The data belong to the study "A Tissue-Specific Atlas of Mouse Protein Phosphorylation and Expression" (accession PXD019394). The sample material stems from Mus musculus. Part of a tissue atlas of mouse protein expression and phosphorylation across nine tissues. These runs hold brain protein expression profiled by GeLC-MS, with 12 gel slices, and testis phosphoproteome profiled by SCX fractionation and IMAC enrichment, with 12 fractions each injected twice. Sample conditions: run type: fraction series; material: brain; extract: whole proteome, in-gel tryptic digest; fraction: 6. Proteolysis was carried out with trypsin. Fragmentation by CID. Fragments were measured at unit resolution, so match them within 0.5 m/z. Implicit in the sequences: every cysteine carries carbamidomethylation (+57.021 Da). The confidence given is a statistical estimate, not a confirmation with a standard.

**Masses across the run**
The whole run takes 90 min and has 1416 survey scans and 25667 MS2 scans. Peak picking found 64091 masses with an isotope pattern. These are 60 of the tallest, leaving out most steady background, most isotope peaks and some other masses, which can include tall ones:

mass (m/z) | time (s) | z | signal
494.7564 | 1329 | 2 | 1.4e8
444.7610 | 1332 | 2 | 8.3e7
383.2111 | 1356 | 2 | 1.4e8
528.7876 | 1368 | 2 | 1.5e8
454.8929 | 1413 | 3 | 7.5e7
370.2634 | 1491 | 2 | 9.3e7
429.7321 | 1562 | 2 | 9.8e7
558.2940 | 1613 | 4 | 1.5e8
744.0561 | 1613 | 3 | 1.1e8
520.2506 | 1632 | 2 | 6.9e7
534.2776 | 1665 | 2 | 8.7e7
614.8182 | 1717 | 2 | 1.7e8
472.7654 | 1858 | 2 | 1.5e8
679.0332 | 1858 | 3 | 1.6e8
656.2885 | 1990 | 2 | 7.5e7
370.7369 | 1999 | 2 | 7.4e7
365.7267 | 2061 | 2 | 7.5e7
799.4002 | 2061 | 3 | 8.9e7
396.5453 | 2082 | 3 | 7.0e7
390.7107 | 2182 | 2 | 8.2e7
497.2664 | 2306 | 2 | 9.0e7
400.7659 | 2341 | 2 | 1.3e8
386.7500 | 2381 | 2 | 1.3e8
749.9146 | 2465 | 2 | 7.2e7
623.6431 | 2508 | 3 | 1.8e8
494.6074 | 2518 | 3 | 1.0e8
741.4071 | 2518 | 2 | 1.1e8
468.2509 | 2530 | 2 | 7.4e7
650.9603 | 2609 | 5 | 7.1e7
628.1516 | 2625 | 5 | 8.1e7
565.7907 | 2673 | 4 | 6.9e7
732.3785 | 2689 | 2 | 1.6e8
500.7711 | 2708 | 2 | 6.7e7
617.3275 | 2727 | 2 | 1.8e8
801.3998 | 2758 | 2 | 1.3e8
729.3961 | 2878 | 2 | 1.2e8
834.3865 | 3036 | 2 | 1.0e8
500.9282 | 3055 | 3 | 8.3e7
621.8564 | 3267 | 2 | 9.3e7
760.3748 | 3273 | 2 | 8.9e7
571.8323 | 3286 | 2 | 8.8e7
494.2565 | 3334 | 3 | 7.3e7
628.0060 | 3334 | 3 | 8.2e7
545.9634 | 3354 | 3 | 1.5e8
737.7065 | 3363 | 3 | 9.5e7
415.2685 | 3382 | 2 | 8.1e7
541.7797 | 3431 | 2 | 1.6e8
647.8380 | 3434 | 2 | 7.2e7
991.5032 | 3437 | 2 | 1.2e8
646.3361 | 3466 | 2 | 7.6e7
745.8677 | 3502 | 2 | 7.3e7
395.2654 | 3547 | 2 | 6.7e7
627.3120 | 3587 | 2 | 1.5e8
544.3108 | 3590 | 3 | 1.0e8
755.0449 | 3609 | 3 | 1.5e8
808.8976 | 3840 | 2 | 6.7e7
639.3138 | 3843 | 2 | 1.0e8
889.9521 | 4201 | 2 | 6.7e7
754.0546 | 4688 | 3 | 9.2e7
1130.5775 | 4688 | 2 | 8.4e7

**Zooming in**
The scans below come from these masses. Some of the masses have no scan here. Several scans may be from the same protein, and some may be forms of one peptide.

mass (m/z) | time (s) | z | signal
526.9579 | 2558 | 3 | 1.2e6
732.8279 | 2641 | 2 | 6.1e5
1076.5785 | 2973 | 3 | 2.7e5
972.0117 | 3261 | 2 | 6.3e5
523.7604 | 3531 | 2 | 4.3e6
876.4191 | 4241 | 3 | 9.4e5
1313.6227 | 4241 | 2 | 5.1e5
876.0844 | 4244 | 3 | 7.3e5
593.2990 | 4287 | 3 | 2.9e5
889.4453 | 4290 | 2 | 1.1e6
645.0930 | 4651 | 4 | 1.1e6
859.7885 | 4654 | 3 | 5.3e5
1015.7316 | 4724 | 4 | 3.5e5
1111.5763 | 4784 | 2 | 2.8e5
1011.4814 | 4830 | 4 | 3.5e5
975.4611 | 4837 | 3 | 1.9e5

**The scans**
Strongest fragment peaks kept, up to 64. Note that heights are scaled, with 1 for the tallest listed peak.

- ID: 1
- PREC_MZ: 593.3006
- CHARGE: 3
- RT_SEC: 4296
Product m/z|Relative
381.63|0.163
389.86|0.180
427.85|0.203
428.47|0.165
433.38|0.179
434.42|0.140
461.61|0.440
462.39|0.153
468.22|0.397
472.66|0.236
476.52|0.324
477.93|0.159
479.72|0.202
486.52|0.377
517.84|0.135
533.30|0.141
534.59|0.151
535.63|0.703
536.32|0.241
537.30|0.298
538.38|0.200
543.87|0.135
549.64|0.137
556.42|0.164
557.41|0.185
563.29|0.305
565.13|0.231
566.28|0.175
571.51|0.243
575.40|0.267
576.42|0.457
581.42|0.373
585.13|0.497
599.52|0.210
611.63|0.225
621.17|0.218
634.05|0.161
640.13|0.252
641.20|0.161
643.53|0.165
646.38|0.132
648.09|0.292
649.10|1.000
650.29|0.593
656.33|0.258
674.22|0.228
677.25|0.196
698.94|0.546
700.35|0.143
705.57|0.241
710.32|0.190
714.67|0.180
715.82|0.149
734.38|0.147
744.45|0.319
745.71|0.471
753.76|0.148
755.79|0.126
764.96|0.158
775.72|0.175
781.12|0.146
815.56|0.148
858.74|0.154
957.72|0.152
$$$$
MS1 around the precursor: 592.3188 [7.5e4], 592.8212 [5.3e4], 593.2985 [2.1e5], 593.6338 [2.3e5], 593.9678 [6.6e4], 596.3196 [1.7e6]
Assigned peaks:
468.22	y4
581.42	y5
744.45	y6
533.30	b5
461.61	b8 2+
517.84	b9 2+
599.52	b10 2+
781.12	b13 2+
Sequence: FQSVADLCLYLYSAK, probability 95%

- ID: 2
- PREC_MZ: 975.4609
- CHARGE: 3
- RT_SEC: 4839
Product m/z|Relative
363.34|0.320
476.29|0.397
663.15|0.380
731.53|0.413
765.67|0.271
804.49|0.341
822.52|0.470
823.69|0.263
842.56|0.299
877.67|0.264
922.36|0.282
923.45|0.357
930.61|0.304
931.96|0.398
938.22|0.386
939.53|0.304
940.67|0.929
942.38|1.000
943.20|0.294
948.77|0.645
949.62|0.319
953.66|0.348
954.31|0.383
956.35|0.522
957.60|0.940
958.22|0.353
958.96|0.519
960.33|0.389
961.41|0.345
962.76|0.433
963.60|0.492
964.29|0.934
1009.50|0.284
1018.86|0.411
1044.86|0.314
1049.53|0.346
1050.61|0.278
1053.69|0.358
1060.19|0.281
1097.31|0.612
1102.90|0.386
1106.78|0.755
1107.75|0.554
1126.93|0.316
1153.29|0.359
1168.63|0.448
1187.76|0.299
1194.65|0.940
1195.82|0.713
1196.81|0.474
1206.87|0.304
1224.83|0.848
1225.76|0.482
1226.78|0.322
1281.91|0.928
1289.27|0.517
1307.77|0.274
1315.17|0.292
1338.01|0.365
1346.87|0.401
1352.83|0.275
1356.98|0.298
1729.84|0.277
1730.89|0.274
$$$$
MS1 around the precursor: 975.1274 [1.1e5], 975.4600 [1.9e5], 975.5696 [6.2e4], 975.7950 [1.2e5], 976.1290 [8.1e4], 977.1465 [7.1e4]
Assigned peaks:
363.34	y3
476.29	y4
1194.65	y10
1307.77	y11
938.22	y15 2+
1053.69	y17 2+
1097.31	y18 2+
731.53	b6
1049.53	b9
1729.84	b14
1224.83	b20 2+
1050.61	b9 isotope
1195.82	y10 isotope
1730.89	b14 isotope
Sequence: LVLEYLSACDECYISEM(ox)ELLLSEK with an M+1 precursor, probability 90%

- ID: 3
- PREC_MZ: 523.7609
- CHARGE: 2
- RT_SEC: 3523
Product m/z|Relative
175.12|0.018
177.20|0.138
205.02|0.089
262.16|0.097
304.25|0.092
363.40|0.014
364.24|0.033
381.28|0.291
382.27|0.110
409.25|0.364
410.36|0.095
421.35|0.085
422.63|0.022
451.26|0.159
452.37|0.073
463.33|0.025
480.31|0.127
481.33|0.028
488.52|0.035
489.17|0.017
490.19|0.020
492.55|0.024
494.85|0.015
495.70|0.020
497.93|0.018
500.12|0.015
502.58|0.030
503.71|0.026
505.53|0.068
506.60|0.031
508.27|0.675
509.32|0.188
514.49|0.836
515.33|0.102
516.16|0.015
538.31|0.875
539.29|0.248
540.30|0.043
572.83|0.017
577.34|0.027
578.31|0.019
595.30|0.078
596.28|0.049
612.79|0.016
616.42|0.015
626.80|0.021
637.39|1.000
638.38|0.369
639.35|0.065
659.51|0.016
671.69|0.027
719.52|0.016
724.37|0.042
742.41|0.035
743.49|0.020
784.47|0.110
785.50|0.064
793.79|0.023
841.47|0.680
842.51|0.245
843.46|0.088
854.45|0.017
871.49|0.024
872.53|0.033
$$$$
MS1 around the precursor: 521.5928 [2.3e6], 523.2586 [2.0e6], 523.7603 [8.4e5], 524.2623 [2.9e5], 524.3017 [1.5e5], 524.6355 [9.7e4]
Assigned peaks:
175.12	y1
304.25	y2
451.26	y3
538.31	y4
637.39	y5
784.47	y6
841.47	y7
421.35	y7 2+
205.02	b2
262.16	b3
409.25	b4
508.27	b5
595.30	b6
742.41	b7
871.49	b8
490.19	b5-H2O
577.34	b6-H2O
724.37	b7-H2O
177.20	a2
381.28	a4
480.31	a5
514.49	parent-H2O 2+
410.36	b4 isotope
509.32	b5 isotope
539.29	y4 isotope
638.38	y5 isotope
743.49	b7 isotope
785.50	y6 isotope
842.51	y7 isotope
Sequence: GFGFVSFER with an M+1 precursor, probability 90%

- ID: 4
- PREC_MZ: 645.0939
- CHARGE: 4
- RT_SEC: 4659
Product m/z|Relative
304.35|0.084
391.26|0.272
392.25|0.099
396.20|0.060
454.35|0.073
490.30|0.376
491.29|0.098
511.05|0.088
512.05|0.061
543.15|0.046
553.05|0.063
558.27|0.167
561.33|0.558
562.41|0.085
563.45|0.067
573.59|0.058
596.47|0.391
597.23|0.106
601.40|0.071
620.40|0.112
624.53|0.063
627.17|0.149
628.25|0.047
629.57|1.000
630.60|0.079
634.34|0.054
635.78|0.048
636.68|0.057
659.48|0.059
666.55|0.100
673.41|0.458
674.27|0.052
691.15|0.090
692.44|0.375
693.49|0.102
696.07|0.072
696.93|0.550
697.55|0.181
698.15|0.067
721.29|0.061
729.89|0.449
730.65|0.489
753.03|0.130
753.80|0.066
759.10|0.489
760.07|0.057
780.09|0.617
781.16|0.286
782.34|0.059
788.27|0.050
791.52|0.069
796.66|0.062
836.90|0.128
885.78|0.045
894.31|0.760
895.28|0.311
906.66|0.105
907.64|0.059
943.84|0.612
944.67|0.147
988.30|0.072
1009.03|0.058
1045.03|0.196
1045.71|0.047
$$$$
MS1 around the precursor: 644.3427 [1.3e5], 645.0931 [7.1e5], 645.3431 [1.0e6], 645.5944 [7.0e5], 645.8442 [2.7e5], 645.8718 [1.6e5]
Assigned peaks:
304.35	y2
391.26	y3
490.30	y4
561.33	y5
692.44	y6
791.52	y7
730.65	b13 2+
780.09	b14 2+
836.90	b15 2+
558.27	b15 3+
894.31	b16 2+
596.47	b16 3+
943.84	b17 2+
1009.03	b18 2+
1045.03	b19 2+
696.93	b19 3+
759.10	b21 3+
659.48	b6-H2O
629.57	b17 3+ or b11 2+
673.41	b12 2+ or b18 3+
906.66	y8 or y16-H2O 2+
392.25	y3 isotope
491.29	y4 isotope
562.41	y5 isotope
693.49	y6 isotope
Sequence: ILHPSEAHILFSNVLDVMAVSER, probability 99%

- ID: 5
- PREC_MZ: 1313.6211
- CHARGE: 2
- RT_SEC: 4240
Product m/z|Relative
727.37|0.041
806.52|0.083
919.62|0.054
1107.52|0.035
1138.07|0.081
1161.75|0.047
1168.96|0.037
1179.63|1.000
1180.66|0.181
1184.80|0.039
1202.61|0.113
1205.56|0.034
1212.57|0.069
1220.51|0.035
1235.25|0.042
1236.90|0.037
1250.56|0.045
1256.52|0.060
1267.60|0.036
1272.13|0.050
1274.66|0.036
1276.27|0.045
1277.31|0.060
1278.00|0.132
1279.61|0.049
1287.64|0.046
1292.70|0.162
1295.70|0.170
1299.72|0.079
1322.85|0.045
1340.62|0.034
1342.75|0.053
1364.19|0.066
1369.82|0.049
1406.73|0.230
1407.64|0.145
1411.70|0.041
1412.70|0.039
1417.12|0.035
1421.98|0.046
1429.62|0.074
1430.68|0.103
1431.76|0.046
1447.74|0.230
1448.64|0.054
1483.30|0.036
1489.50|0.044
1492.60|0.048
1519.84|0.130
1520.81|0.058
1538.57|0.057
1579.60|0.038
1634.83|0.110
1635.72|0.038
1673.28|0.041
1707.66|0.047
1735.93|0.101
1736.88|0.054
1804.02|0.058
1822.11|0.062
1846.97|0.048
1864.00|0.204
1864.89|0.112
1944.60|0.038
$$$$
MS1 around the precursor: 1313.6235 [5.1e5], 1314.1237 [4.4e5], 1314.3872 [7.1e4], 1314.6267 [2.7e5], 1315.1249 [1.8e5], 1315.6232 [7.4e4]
Assigned peaks:
806.52	y8
919.62	y9
1179.63	y11
1292.70	y12
1406.73	y13
1519.84	y14
1634.83	y15
1735.93	y16
1864.00	y17
1107.52	b10
1220.51	b11
1447.74	b13
1274.66	y12-H2O
1846.97	y17-NH3
1202.61	b11-H2O
1429.62	b13-H2O
1430.68	b13-NH3
1804.02	b16-NH3
1180.66	y11 isotope
1407.64	y13 isotope
1431.76	b13-NH3 isotope
1448.64	b13 isotope
1520.81	y14 isotope
1635.72	y15 isotope
1736.88	y16 isotope
1864.89	y17 isotope
Sequence: CELSSSVQTDINLPYLTMDASGPK, probability 90%

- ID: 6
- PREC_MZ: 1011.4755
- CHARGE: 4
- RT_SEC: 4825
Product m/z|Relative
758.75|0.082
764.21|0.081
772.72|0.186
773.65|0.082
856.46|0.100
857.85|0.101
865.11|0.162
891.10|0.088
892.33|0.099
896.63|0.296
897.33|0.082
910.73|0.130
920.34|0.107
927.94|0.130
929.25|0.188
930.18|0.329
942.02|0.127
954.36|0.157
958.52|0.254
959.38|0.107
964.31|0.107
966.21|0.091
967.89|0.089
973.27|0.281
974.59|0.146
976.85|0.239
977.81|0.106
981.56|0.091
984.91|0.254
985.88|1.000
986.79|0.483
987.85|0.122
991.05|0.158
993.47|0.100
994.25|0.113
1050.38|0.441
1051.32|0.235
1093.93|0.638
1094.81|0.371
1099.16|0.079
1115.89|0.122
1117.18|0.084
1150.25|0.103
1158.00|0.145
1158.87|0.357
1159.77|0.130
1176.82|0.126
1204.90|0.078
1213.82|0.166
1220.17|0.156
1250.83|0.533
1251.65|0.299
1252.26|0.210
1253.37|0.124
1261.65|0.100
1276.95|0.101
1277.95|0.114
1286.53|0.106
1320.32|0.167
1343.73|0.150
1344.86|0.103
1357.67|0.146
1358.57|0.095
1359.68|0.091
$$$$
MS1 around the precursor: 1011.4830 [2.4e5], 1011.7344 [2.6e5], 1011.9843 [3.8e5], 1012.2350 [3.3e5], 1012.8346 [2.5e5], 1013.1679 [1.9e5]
Assigned peaks:
1050.38	y19 2+
1158.00	y21 2+
1250.83	y23 2+
1343.73	y24 2+
1286.53	b11
1357.67	b12
865.11	b15 2+
1093.93	y20 2+ or y29 3+
1358.57	b12 isotope
Sequence: VNPSQTHNNMYAWGQESGAPILTDDVSLQVFMDHLK, probability 90%

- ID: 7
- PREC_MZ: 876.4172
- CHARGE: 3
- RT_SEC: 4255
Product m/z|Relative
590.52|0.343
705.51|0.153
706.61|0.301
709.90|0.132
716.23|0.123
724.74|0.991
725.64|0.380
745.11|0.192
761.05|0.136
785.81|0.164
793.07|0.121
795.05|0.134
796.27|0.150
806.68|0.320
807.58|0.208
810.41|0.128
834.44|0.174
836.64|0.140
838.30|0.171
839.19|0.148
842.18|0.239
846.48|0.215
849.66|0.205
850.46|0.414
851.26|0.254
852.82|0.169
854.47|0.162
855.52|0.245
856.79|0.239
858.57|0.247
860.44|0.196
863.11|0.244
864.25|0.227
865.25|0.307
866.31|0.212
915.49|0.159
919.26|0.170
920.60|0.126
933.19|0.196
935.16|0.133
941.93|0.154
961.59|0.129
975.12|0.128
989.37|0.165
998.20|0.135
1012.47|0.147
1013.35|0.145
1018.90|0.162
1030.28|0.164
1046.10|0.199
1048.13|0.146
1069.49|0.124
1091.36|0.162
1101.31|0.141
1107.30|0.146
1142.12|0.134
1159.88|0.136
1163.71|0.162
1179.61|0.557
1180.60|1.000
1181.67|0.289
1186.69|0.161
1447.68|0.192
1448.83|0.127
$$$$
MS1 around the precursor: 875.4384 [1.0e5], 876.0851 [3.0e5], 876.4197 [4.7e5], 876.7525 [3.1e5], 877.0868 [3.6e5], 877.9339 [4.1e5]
Assigned peaks:
705.51	y7
806.68	y8
1179.61	y11
590.52	y11 2+
1107.30	b10
1447.68	b13
724.74	b13 2+
854.47	b15 2+
961.59	b17 2+
1163.71	b21 2+
807.58	y8 isotope
1448.83	b13 isotope
Sequence: CELSSSVQTDINLPYLTMDASGPK with an M+1 precursor, probability 50% / CELSSSVQTDIN(deam)LPYLTMDASGPK, probability 5% / other, probability 45%
A deamidated peptide is hard to tell from a heavier isotope of the unmodified one.

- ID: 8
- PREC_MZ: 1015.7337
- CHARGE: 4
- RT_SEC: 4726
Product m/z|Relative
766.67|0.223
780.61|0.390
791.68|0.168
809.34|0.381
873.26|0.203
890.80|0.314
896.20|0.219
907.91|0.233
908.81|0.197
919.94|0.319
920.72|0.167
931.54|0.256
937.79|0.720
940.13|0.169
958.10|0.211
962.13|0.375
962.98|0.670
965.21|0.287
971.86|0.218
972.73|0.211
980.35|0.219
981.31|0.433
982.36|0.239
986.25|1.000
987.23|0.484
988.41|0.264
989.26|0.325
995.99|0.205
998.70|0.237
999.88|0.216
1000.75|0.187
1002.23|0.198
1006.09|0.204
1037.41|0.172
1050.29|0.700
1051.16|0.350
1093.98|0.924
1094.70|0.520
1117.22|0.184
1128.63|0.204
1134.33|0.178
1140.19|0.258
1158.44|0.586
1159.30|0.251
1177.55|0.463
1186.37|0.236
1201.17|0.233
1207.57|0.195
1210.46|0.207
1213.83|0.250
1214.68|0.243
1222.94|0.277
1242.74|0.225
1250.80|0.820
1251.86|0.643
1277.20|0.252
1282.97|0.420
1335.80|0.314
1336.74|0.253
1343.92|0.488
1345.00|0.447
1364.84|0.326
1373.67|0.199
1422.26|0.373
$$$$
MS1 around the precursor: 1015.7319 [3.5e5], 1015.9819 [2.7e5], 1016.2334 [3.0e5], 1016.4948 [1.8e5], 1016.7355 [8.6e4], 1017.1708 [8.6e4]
Assigned peaks:
986.25	y17 2+
1050.29	y19 2+
1158.44	y21 2+
1250.80	y23 2+
1343.92	y24 2+
919.94	y25 3+
1282.97	y34 3+
1373.67	b12
780.61	b13 2+
Sequence: VNPSQTHNNM(ox)YAWGQESGAPILTDDVSLQVFMDHLK with an M+1 precursor, probability 30% / VN(deam)PSQTHNNM(ox)YAWGQESGAPILTDDVSLQVFMDHLK, probability 10% / VNPSQTHNN(deam)M(ox)YAWGQESGAPILTDDVSLQVFMDHLK, probability 10% / VNPSQTHN(deam)NM(ox)YAWGQESGAPILTDDVSLQVFMDHLK, probability 10% / other, probability 40%

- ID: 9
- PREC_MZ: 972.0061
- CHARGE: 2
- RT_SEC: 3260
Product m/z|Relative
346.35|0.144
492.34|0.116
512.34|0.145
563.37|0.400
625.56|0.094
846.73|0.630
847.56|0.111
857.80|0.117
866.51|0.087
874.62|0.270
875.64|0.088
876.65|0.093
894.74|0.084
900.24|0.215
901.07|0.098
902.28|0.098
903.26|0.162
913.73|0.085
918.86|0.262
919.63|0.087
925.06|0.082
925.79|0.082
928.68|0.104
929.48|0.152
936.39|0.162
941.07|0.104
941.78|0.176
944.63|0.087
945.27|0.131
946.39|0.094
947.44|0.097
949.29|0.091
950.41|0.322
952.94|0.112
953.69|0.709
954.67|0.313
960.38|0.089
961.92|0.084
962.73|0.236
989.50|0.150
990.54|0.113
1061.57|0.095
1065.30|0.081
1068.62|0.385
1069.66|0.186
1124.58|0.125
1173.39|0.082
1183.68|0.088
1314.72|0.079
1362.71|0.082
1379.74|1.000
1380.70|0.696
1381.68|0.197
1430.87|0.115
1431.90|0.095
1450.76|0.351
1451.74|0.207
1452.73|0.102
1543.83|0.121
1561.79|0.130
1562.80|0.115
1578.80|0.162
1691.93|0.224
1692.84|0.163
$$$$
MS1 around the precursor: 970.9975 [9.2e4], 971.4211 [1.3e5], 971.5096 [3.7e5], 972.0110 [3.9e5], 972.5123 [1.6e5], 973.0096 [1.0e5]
Assigned peaks:
512.34	y4
625.56	y5
953.69	y8
1068.62	y9
1183.68	y10
1379.74	y12
1450.76	y13
1578.80	y14
1691.93	y15
846.73	y15 2+
903.26	y16 2+
492.34	b4
563.37	b5
874.62	b8
989.50	b9
1430.87	b13
1543.83	b14
1362.71	y12-NH3
1561.79	y14-NH3
346.35	b3-H2O
962.73	parent-H2O 2+
875.64	b8 isotope
954.67	y8 isotope
990.54	b9 isotope
1069.66	y9 isotope
1380.70	y12 isotope
1431.90	b13 isotope
1451.74	y13 isotope
1562.80	y14-NH3 isotope
1692.84	y15 isotope
Sequence: HLLQAPVDDAQEILHSR with an M+1 precursor, probability 90%

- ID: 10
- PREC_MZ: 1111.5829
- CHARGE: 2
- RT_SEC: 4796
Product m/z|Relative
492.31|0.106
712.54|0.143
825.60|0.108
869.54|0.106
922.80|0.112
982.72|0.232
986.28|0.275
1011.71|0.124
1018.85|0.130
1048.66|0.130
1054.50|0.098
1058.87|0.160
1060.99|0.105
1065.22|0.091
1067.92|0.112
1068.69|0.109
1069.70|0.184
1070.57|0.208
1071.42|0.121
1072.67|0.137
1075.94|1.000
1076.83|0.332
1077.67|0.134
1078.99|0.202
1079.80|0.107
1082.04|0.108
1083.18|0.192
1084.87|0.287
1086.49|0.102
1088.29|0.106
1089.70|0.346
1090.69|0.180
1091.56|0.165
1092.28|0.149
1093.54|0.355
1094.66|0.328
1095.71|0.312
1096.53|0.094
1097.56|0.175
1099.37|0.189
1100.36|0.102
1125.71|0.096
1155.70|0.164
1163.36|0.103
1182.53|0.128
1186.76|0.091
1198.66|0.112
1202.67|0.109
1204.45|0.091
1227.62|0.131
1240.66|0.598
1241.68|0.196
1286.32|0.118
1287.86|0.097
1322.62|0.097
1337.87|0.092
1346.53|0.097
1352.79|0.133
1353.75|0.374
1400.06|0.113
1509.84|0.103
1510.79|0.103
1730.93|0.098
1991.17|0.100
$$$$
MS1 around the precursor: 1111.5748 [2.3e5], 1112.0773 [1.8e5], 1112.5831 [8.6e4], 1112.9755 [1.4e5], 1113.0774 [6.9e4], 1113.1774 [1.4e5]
Assigned peaks:
492.31	y4
712.54	y6
825.60	y7
1011.71	y9
1125.71	y10
1240.66	y11
1353.75	y12
1509.84	y14
869.54	b9
1097.56	b11
1730.93	b17
1991.17	b19
1241.68	y11 isotope
Sequence: LGDAVEQGVIN(deam)NSVLGYFIGR, probability 80% / LGDAVEQGVINN(deam)SVLGYFIGR, probability 10%
Same sequence; the site is what is uncertain.

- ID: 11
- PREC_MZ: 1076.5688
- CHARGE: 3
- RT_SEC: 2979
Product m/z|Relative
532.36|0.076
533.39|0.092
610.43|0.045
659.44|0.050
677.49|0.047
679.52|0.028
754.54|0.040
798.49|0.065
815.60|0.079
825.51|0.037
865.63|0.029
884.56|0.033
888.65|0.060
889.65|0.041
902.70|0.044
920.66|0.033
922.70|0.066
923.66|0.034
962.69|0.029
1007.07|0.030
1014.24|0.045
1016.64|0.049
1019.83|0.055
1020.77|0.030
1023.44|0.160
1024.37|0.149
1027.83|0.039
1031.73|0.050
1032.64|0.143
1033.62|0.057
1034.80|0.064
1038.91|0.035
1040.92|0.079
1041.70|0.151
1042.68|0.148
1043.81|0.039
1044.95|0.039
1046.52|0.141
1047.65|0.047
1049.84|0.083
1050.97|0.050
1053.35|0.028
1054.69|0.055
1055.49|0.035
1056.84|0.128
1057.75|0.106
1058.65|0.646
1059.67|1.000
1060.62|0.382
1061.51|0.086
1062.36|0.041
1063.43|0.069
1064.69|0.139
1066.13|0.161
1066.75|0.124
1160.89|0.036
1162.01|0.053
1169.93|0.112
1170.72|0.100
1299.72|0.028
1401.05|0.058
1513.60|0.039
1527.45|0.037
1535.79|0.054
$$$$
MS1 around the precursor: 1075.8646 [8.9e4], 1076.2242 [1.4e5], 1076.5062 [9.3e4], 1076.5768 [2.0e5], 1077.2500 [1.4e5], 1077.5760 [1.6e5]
Assigned peaks: -
Sequence: unassigned

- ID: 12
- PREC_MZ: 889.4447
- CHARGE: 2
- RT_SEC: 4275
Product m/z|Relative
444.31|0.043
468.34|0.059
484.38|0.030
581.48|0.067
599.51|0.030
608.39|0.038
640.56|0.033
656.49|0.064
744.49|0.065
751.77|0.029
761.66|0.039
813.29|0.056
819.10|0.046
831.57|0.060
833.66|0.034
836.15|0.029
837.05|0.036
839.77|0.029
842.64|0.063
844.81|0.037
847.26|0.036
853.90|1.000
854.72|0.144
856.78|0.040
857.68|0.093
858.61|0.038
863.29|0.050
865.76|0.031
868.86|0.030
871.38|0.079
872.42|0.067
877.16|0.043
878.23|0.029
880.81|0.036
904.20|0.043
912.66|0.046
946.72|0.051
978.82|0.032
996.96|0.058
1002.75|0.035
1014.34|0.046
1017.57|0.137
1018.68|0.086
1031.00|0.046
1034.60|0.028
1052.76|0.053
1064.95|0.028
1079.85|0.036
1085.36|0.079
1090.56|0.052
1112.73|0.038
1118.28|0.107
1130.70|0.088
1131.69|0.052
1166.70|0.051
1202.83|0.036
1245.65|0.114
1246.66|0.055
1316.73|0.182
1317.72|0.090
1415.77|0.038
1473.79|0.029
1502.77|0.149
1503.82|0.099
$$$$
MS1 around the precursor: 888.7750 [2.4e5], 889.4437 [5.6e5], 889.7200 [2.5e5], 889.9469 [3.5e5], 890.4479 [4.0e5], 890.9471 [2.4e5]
Assigned peaks:
468.34	y4
581.48	y5
857.68	y7
1017.57	y8
1130.70	y9
1245.65	y10
1316.73	y11
1415.77	y12
1502.77	y13
1034.60	b9
1473.79	b12
1112.73	y9-H2O
444.31	b4-H2O
858.61	y7 isotope
1018.68	y8 isotope
1131.69	y9 isotope
1246.66	y10 isotope
1317.72	y11 isotope
1503.82	y13 isotope
Sequence: FQSVADLCLYLYSAK, probability 99%

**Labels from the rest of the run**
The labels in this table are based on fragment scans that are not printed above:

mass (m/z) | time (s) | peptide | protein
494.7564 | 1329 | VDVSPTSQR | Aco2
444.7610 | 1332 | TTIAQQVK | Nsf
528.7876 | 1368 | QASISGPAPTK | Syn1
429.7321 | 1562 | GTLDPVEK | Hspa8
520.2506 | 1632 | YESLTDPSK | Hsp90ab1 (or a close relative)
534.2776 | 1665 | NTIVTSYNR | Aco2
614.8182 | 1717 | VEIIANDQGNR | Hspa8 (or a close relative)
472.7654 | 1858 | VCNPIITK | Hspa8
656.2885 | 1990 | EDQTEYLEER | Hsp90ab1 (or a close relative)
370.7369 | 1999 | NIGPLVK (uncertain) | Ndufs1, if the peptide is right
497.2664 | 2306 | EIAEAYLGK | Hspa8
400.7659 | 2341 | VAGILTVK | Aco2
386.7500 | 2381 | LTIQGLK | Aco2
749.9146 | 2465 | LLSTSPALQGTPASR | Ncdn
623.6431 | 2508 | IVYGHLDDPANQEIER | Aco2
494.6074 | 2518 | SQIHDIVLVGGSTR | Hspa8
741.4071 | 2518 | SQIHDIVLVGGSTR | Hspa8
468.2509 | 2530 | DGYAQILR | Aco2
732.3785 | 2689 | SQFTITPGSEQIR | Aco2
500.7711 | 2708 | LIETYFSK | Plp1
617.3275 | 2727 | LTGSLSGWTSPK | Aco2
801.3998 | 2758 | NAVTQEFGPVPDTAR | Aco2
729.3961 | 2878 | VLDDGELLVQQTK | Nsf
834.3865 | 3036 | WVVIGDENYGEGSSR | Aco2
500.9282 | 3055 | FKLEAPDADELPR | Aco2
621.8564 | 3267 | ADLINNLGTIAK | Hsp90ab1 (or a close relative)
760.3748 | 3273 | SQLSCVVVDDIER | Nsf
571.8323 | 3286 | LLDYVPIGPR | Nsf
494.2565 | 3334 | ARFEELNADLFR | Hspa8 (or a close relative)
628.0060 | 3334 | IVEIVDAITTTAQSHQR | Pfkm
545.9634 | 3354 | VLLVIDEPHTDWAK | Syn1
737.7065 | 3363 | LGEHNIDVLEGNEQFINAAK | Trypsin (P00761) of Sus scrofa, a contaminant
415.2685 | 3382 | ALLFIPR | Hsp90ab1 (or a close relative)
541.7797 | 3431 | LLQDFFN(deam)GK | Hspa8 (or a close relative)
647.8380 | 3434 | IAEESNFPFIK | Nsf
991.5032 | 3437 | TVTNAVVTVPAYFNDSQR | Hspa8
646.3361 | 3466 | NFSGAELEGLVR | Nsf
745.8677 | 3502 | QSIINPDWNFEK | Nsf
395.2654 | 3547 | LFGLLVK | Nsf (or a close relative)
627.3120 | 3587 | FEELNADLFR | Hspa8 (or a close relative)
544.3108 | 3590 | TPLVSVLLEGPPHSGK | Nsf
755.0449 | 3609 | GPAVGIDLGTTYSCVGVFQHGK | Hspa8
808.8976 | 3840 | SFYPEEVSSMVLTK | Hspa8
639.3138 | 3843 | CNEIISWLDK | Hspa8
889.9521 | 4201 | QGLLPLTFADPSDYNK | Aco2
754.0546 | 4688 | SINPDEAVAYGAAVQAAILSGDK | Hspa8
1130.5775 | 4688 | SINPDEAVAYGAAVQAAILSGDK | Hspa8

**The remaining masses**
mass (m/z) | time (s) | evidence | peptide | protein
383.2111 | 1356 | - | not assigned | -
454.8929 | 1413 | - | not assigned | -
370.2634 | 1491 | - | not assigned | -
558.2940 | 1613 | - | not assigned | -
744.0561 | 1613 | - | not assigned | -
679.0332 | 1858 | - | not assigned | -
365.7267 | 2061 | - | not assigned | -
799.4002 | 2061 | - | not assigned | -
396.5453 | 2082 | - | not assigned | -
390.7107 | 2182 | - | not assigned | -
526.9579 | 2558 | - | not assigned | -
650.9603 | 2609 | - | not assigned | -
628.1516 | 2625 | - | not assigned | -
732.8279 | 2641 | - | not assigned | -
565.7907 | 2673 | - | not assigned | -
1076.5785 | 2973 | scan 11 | not assigned | -
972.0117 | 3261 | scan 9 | HLLQAPVDDAQEILHSR with an M+1 precursor | Sec23a
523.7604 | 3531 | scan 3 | GFGFVSFER with an M+1 precursor | Pabpc1
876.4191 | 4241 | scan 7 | CELSSSVQTDINLPYLTMDASGPK with an M+1 precursor (uncertain) | Hspa9, if the peptide is right
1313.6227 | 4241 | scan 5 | CELSSSVQTDINLPYLTMDASGPK | Hspa9
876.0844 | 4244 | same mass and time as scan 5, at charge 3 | CELSSSVQTDINLPYLTMDASGPK | Hspa9
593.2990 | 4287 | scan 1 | FQSVADLCLYLYSAK | Gars1
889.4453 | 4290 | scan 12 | FQSVADLCLYLYSAK | Gars1
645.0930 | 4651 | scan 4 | ILHPSEAHILFSNVLDVMAVSER | Ngef
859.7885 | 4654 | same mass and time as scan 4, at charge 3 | ILHPSEAHILFSNVLDVMAVSER | Ngef
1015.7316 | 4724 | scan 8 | VNPSQTHNNM(ox)YAWGQESGAPILTDDVSLQVFMDHLK with an M+1 precursor (only a guess) | Sec23a, if the peptide is right
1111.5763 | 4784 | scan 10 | LGDAVEQGVIN(deam)NSVLGYFIGR (site uncertain) | Gars1
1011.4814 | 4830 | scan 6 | VNPSQTHNNMYAWGQESGAPILTDDVSLQVFMDHLK | Sec23a
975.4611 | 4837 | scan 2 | LVLEYLSACDECYISEM(ox)ELLLSEK with an M+1 precursor | Gars1

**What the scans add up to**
- Scans 1, 2, 10 and 12: 3 peptides of Glycine--tRNA ligase (Gars1, Q9CZD3). These scans cover residues 355-369, 382-402 and 504-527 of its 729 residues.
- Scans 6 and 9: 2 peptides of Protein transport protein Sec23A (Sec23a, Q01405). These scans cover residues 683-699 and 722-757 of its 765 residues. Scan 8 may belong here too.